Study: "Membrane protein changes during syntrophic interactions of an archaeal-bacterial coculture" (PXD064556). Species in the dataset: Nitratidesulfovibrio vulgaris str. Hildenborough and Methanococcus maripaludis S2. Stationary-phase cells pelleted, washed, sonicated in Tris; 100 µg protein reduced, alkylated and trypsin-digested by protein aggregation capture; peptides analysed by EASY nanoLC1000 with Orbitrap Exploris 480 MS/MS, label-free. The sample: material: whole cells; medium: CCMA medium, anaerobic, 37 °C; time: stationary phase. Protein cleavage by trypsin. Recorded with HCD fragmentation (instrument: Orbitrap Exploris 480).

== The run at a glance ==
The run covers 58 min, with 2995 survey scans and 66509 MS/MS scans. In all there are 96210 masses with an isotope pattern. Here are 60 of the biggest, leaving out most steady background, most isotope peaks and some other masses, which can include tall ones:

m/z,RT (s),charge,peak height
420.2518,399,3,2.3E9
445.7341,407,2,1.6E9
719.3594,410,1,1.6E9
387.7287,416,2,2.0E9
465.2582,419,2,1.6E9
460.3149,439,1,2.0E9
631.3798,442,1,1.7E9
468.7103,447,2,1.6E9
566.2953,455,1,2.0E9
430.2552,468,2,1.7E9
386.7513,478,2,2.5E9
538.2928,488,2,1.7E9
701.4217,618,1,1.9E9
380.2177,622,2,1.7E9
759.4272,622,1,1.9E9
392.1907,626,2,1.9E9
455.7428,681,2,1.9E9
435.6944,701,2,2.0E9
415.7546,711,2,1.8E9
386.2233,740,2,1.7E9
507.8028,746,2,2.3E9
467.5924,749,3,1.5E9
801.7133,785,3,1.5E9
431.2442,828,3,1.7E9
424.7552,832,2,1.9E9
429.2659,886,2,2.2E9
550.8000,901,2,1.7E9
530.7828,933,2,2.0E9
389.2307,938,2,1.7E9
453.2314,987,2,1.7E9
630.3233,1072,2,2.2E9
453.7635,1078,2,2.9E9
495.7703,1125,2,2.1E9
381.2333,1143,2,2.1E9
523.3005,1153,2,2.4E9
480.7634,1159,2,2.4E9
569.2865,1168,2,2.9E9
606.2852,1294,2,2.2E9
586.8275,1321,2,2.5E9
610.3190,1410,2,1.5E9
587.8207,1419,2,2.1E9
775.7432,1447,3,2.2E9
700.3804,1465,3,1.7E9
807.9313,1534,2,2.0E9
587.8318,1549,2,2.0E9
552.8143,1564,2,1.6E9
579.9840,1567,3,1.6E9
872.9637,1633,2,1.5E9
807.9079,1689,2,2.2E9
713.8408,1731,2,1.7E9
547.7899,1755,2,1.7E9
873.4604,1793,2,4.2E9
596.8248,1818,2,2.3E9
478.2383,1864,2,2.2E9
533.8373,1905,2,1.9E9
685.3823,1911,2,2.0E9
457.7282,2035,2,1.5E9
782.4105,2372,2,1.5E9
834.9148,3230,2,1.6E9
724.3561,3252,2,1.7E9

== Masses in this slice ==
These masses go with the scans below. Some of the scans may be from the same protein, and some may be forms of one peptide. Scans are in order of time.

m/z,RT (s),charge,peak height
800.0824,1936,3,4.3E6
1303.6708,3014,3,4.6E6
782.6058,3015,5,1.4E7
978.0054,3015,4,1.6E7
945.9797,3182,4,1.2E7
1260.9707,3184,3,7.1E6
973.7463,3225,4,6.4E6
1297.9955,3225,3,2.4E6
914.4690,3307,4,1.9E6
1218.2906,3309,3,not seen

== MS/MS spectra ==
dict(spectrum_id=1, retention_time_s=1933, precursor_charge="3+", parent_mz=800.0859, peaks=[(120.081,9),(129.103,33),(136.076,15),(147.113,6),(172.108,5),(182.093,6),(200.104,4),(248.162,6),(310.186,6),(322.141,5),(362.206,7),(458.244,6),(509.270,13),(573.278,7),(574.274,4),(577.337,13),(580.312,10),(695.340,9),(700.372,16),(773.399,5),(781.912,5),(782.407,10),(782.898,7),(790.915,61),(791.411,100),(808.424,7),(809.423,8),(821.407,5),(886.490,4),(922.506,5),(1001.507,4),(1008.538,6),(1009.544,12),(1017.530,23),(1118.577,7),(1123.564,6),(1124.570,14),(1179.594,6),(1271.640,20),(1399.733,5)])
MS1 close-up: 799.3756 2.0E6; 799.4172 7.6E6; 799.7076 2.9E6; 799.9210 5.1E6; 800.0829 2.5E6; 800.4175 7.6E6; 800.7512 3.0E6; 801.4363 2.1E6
Labelled peaks: y1 147.113, y5 577.337, y7 821.407, y9 1017.530, y9 2+ 509.270, y10 1118.577, y1-H2O 129.103, Imm-F 120.081, Imm-Y 136.076
Peptide: QKDPSTLVFTYTPVEDPAVYK
Match confidence: 90%
Probable second peptide in the scan: QAKFDSLIDAFNTK/2 at m/z 799.42, with b2 200.104, y2 248.162, y3 362.206, y5 580.312, y6 695.340, y7 808.424, y9 1008.538, y10 1123.564

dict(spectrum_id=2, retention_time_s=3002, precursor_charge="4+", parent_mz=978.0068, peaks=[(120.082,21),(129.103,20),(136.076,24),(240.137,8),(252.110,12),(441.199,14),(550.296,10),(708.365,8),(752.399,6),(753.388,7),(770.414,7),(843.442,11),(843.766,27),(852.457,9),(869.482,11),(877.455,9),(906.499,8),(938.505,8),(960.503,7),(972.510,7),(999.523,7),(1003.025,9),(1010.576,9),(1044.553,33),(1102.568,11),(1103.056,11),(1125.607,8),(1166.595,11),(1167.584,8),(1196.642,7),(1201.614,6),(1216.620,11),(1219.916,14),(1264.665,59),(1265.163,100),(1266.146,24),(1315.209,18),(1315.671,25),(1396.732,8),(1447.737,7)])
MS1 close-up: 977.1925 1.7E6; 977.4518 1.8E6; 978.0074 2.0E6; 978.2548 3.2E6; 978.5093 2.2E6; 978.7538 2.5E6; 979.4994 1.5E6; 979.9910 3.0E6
Labelled peaks: y8 1010.576, y9 1125.607, y10 1196.642, y16 2+ 960.503, y18 2+ 1044.553, y20 2+ 1166.595, y22 2+ 1264.665, y22 3+ 843.442, b7 770.414, b8 869.482, y1-H2O 129.103, y12-H2O 1396.732, b2-NH3 240.137, b7-H2O 752.399, b7-NH3 753.388, b8-NH3 852.457, b9-NH3 999.523, b10-H2O 2+ 550.296, internal-PVED 441.199, Imm-F 120.082, Imm-Y 136.076, y22 2+ M+1 1265.163
Peptide: QKDPSTLVFTYTPVEDPAVYKDAFADFQAFLEKK
Match confidence: 90%

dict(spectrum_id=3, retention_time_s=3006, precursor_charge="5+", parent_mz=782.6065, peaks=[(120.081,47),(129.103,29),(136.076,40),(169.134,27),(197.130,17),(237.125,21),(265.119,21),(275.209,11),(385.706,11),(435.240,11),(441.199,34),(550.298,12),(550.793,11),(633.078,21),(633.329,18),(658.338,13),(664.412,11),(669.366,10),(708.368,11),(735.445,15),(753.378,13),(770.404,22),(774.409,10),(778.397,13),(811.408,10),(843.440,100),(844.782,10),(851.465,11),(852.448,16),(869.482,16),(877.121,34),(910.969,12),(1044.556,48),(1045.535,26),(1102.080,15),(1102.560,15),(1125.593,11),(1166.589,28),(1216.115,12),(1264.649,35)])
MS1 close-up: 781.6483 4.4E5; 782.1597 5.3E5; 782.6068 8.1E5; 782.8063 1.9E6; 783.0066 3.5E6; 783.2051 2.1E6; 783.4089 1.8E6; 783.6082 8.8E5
Same neutral mass as scan 2, in a different charge state and at about the same time. The peaks in common include scan 2's b7, b8, y9, y18 2+, y20 2+, y22 2+ and y22 3+.
Labelled peaks: y2 275.209, y5 664.412, y6 735.445, y9 1125.593, y15 2+ 910.969, y18 2+ 1044.556, y19 2+ 1102.080, y20 2+ 1166.589, y21 2+ 1216.115, y22 2+ 1264.649, y22 3+ 843.440, y23 3+ 877.121, y31 5+ 708.368, b7 770.404, b7 2+ 385.706, b8 869.482, b8 2+ 435.240, y1-H2O 129.103, b7-NH3 753.378, b8-H2O 851.465, b8-NH3 852.448, b10-H2O 2+ 550.298, b10-NH3 2+ 550.793, internal-PV-CO 169.134, internal-PV 197.130, internal-TY-CO 237.125, internal-TY 265.119, internal-PVED 441.199, Imm-F 120.081, Imm-Y 136.076
Peptide: QKDPSTLVFTYTPVEDPAVYKDAFADFQAFLEKK
Match confidence: 90%

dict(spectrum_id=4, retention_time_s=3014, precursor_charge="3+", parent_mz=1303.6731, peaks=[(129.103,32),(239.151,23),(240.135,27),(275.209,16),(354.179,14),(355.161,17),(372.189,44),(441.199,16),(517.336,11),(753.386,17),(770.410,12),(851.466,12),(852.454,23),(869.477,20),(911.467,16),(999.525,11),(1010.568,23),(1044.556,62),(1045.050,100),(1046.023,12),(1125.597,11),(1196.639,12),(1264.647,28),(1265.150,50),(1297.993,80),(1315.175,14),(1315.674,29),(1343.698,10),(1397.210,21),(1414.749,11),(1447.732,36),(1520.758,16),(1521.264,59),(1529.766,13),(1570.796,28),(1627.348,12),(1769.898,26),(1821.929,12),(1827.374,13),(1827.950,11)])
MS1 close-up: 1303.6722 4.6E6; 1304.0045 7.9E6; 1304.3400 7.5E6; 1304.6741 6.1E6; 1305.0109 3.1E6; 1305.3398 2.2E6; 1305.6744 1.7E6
Same neutral mass as scan 2, at another charge and at about the same time. The peaks in common include that scan's b7, b8, y8, y9, y10, y18 2+ and y22 2+.
Labelled peaks: y2 275.209, y4 517.336, y8 1010.568, y9 1125.597, y10 1196.639, y11 1343.698, y12 1414.749, y13 1529.766, y18 2+ 1044.556, y22 2+ 1264.647, y23 2+ 1315.175, y26 2+ 1520.758, b3 372.189, b7 770.410, b8 869.477, b16 2+ 911.467, b19 2+ 1045.050, y1-H2O 129.103, b2-H2O 239.151, b2-NH3 240.135, b3-H2O 354.179, b3-NH3 355.161, b7-NH3 753.386, b8-H2O 851.466, b8-NH3 852.454, b9-NH3 999.525, p-NH3 3+ 1297.993, internal-PVED 441.199, y22 2+ M+1 1265.150, y23 2+ M+1 1315.674
Peptide: QKDPSTLVFTYTPVEDPAVYKDAFADFQAFLEKK
Match confidence: 90%

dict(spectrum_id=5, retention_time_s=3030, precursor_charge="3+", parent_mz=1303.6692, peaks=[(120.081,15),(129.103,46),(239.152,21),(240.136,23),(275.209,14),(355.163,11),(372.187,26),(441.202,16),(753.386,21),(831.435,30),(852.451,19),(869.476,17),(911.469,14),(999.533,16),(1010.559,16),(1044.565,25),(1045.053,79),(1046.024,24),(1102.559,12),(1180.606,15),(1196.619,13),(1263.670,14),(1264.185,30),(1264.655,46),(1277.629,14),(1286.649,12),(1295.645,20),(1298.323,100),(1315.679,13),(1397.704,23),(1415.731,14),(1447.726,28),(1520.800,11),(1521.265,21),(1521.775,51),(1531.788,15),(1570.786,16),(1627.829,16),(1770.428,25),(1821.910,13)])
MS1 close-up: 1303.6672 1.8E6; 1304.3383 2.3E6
The same neutral mass as scan 3, at another charge and at about the same time. Recurring here: that scan's b8, y2 and y22 2+.
Labelled peaks: y2 275.209, y8 1010.559, y10 1196.619, y22 2+ 1264.655, b3 372.187, b8 869.476, b16 1821.910, y1-H2O 129.103, y12-NH3 1397.704, b2-H2O 239.152, b2-NH3 240.136, b3-NH3 355.163, b7-NH3 753.386, b8-NH3 852.451, b9-NH3 999.533, internal-PVED 441.202, Imm-F 120.081
Peptide: QKDPSTLVFTYTPVEDPAVYKDAFADFQAFLEKK
Match confidence: 60%

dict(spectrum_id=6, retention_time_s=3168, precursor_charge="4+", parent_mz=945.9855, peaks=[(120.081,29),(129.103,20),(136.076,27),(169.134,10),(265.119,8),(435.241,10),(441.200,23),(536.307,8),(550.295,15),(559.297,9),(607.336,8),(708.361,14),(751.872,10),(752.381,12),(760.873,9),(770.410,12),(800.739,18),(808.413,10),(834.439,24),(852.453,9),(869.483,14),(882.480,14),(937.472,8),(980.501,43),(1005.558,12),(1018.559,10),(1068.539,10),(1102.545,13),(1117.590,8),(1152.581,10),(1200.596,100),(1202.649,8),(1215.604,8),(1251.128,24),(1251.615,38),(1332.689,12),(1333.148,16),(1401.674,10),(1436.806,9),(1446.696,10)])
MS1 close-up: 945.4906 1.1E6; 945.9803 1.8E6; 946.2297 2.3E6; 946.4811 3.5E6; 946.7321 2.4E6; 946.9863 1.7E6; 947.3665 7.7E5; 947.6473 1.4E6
Relative to scan 3, this peptide measures about 128.08 Da lighter. Recurring here: scan 3's b7, b8 and b8 2+. Shifted by that mass, divided by the ion's charge: scan 3's y18 2+ to 980.501 (y17 2+ here), y20 2+ to 1102.545 (y19 2+ here), y22 2+ to 1200.596 (y21 2+ here), y22 3+ to 800.739 (y21 3+ here).
Labelled peaks: y4 536.307, y5 607.336, y7 882.480, y9 1068.539, y10 1215.604, y12 1401.674, y17 2+ 980.501, y19 2+ 1102.545, y21 2+ 1200.596, y21 3+ 800.739, y22 2+ 1251.128, b7 770.410, b8 869.483, b8 2+ 435.241, b10 1117.590, b10 2+ 559.297, y1-H2O 129.103, b7-H2O 752.381, b8-NH3 852.453, b10-H2O 2+ 550.295, internal-TY 265.119, internal-PVED 441.200, Imm-F 120.081, Imm-Y 136.076
Peptide: QKDPSTLVFTYTPVEDPAVYKDAFADFQAFLEK
Match confidence: 90%

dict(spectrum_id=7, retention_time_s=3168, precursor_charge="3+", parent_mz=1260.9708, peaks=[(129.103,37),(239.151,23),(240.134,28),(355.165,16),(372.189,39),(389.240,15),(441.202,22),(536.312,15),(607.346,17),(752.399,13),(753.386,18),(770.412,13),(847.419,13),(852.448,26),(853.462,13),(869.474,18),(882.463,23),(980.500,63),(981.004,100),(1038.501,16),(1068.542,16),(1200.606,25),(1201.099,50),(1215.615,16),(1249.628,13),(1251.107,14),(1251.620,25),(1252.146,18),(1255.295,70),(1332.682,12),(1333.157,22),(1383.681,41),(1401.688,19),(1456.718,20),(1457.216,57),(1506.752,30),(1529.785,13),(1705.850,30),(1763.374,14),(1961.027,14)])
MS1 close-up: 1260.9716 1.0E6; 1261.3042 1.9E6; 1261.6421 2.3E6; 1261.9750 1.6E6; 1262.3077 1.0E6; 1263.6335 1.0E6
The same neutral mass as scan 6, in a different charge state and at about the same time. Recurring here: scan 6's y5, y7, y9, y10, y12, y17 2+, y21 2+ and y22 2+.
Labelled peaks: y3 389.240, y4 536.312, y5 607.346, y7 882.463, y9 1068.542, y10 1215.615, y12 1401.688, y13 1529.785, y17 2+ 980.500, y21 2+ 1200.606, y22 2+ 1251.107, y25 2+ 1456.718, b3 372.189, b7 770.412, b8 869.474, y1-H2O 129.103, y12-H2O 1383.681, b2-H2O 239.151, b2-NH3 240.134, b3-NH3 355.165, b7-H2O 752.399, b7-NH3 753.386, b8-NH3 852.448, p-NH3 3+ 1255.295, internal-PVED 441.202, y17 2+ M+1 981.004, y21 2+ M+1 1201.099, y25 2+ M+1 1457.216
Peptide: QKDPSTLVFTYTPVEDPAVYKDAFADFQAFLEK
Match confidence: 90%

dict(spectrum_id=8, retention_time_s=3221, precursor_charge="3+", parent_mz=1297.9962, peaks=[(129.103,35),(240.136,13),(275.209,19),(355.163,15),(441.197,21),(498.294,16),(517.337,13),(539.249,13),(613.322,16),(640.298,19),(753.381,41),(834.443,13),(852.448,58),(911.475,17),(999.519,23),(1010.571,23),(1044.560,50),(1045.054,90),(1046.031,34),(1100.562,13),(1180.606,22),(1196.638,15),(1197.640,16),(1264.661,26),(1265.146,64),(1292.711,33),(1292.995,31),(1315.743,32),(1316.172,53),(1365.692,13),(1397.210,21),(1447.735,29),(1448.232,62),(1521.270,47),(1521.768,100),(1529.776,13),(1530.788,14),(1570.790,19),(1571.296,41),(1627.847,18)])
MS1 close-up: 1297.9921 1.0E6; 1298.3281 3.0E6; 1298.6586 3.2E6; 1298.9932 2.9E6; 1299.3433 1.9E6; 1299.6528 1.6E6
Compared with scan 3, the neutral mass is about 17.03 Da lighter. Shared peaks include that scan's y2 and y18 2+. Shifted by that mass: scan 3's b7 to 753.381, b8 to 852.448.
Labelled peaks: y2 275.209, y4 517.337, y8 1010.571, y10 1196.638, y13 1529.776, y18 2+ 1044.560, b2 240.136, b3 355.163, b5 539.249, b6 640.298, b7 753.381, b8 852.448, b9 999.519, b10 1100.562, y1-H2O 129.103, b8-H2O 834.443, internal-PVED 441.197, internal-PSTLV 498.294, y18 2+ M+1 1045.054, y10 M+1 1197.640, y13 M+1 1530.788
Peptide: [Gln->pyro-Glu]-QKDPSTLVFTYTPVEDPAVYKDAFADFQAFLEKK
Match confidence: 90%

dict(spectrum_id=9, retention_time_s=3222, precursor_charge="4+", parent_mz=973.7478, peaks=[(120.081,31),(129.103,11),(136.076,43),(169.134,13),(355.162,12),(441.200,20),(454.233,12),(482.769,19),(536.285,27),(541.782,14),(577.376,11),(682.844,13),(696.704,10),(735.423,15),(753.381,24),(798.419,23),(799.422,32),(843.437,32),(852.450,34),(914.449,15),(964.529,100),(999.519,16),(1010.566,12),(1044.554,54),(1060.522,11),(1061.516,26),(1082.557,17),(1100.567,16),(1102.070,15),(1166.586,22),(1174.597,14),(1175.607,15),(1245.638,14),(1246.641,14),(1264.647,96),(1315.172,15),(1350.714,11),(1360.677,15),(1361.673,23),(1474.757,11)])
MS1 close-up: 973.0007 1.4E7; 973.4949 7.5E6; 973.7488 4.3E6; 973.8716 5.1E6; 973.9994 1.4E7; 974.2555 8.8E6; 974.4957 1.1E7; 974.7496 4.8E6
The same neutral mass as scan 8, in a different charge state and at about the same time. Shared peaks include that scan's b3, b7, b8, b9, b10, y8 and y18 2+.
Labelled peaks: y8 1010.566, y18 2+ 1044.554, y18 3+ 696.704, y19 2+ 1102.070, y20 2+ 1166.586, y22 2+ 1264.647, y22 3+ 843.437, y23 2+ 1315.172, b3 355.162, b7 753.381, b8 852.450, b9 999.519, b10 1100.567, b12 2+ 682.844, y1-H2O 129.103, b10-H2O 1082.557, b10-H2O 2+ 541.782, internal-PVED 441.200, Imm-F 120.081, Imm-Y 136.076
Peptide: [Gln->pyro-Glu]-QKDPSTLVFTYTPVEDPAVYKDAFADFQAFLEKK
Match confidence: 90%

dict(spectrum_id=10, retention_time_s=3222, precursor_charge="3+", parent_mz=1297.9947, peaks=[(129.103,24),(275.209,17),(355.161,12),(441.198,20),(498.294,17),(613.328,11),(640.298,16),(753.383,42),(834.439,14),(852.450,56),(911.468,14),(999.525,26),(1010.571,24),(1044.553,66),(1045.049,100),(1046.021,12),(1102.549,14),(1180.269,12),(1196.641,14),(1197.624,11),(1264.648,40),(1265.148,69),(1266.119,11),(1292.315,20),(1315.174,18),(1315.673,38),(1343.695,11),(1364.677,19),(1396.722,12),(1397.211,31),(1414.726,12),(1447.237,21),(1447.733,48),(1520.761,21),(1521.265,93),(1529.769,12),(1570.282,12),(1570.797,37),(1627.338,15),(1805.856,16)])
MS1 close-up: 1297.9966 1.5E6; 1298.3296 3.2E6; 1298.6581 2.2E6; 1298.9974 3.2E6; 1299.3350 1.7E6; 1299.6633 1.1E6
Same neutral mass as scan 9, in a different charge state and at about the same time. Shared peaks include that scan's b3, b7, b8, b9, y8, y18 2+, y22 2+ and y23 2+.
Labelled peaks: y2 275.209, y8 1010.571, y10 1196.641, y11 1343.695, y12 1414.726, y13 1529.769, y18 2+ 1044.553, y22 2+ 1264.648, y23 2+ 1315.174, y24 2+ 1396.722, y25 2+ 1447.237, y26 2+ 1520.761, y27 2+ 1570.282, b3 355.161, b6 640.298, b7 753.383, b8 852.450, b9 999.525, b12 1364.677, y1-H2O 129.103, b8-H2O 834.439, b23-H2O 2+ 1266.119, p-NH3 3+ 1292.315, internal-PVED 441.198, internal-PSTLV 498.294, y18 2+ M+1 1045.049, y22 2+ M+1 1265.148, y23 2+ M+1 1315.673, y25 2+ M+1 1447.733, y27 2+ M+1 1570.797
Peptide: [Gln->pyro-Glu]-QKDPSTLVFTYTPVEDPAVYKDAFADFQAFLEKK
Match confidence: 90%

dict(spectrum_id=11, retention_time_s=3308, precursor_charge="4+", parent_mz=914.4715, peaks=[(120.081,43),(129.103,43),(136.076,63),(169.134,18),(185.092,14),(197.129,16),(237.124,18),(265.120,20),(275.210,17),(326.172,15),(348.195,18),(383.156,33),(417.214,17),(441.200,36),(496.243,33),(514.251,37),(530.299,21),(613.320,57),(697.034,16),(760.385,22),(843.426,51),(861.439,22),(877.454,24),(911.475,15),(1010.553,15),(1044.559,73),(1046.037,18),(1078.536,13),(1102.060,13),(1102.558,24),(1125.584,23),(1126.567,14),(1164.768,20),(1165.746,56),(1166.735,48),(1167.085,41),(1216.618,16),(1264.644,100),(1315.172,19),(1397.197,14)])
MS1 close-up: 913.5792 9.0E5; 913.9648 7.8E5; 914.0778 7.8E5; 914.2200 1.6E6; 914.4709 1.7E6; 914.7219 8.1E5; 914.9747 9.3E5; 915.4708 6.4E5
Labelled peaks: y2 275.210, y8 1010.553, y9 1125.584, y18 2+ 1044.559, y19 2+ 1102.060, y22 2+ 1264.644, y22 3+ 843.426, y23 2+ 1315.172, b5 514.251, b6 613.320, b7 760.385, b8 861.439, y1-H2O 129.103, b4-H2O 383.156, b5-H2O 496.243, a2 185.092, internal-PV-CO 169.134, internal-PV 197.129, internal-TY-CO 237.124, internal-TY 265.120, internal-PVE 326.172, internal-VFT 348.195, internal-PVED 441.200, Imm-F 120.081, Imm-Y 136.076, y19 2+ M+1 1102.558
Peptide: DPSTLVFTYTPVEDPAVYKDAFADFQAFLEKK isolated at M+2
Match confidence: 90%

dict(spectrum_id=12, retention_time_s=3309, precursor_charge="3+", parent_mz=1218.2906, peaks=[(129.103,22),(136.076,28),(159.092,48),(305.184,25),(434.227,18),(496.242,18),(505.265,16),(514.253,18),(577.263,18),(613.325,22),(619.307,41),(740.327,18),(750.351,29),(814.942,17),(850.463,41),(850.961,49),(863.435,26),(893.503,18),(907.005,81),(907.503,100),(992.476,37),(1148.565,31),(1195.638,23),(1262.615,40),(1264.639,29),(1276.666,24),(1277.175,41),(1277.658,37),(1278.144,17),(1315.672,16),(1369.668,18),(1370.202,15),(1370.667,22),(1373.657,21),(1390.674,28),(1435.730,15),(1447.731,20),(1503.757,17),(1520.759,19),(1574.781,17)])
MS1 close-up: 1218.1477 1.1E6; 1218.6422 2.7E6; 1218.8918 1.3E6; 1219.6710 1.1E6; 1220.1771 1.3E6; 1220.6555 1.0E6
Compared with scan 4, this peptide measures about 256.15 Da lighter. The peaks in common include that scan's y26 2+. Shifted by that mass: scan 4's b7 to 514.253 (b5 here), b8 to 613.325 (b6 here).
Labelled peaks: y26 2+ 1520.759, b5 514.253, b6 613.325, b23 2+ 1264.639, y1-H2O 129.103, b5-H2O 496.242, Imm-Y 136.076
Peptide: DPSTLVFTYTPVEDPAVYKDAFADFQAFLEKK
Match confidence: 60%

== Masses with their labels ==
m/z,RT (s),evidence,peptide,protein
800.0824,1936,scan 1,QKDPSTLVFTYTPVEDPAVYK,"Phosphonate ABC transporter, periplasmic phosphonate-binding protein, putative (Q72AQ5)"
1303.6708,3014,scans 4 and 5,QKDPSTLVFTYTPVEDPAVYKDAFADFQAFLEKK,"Phosphonate ABC transporter, periplasmic phosphonate-binding protein, putative (Q72AQ5)"
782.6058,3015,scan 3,QKDPSTLVFTYTPVEDPAVYKDAFADFQAFLEKK,"Phosphonate ABC transporter, periplasmic phosphonate-binding protein, putative (Q72AQ5)"
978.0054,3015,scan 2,QKDPSTLVFTYTPVEDPAVYKDAFADFQAFLEKK,"Phosphonate ABC transporter, periplasmic phosphonate-binding protein, putative (Q72AQ5)"
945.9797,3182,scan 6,QKDPSTLVFTYTPVEDPAVYKDAFADFQAFLEK,"Phosphonate ABC transporter, periplasmic phosphonate-binding protein, putative (Q72AQ5)"
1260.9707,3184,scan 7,QKDPSTLVFTYTPVEDPAVYKDAFADFQAFLEK,"Phosphonate ABC transporter, periplasmic phosphonate-binding protein, putative (Q72AQ5)"
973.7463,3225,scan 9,[Gln->pyro-Glu]-QKDPSTLVFTYTPVEDPAVYKDAFADFQAFLEKK,"Phosphonate ABC transporter, periplasmic phosphonate-binding protein, putative (Q72AQ5)"
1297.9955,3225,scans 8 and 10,[Gln->pyro-Glu]-QKDPSTLVFTYTPVEDPAVYKDAFADFQAFLEKK,"Phosphonate ABC transporter, periplasmic phosphonate-binding protein, putative (Q72AQ5)"
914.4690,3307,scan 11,DPSTLVFTYTPVEDPAVYKDAFADFQAFLEKK isolated at M+2,"Phosphonate ABC transporter, periplasmic phosphonate-binding protein, putative (Q72AQ5)"
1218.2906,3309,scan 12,DPSTLVFTYTPVEDPAVYKDAFADFQAFLEKK (uncertain),"Phosphonate ABC transporter, periplasmic phosphonate-binding protein, putative (Q72AQ5), if the peptide is right"

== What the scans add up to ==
- Scans 1, 2, 3, 4, 6, 7, 8, 9, 10 and 11: 4 peptides of Phosphonate ABC transporter, periplasmic phosphonate-binding protein, putative (DVU_1937, Q72AQ5, Nitratidesulfovibrio vulgaris). These scans cover residues 54-87 of its 337 residues. Scans 5 and 12 may belong here too.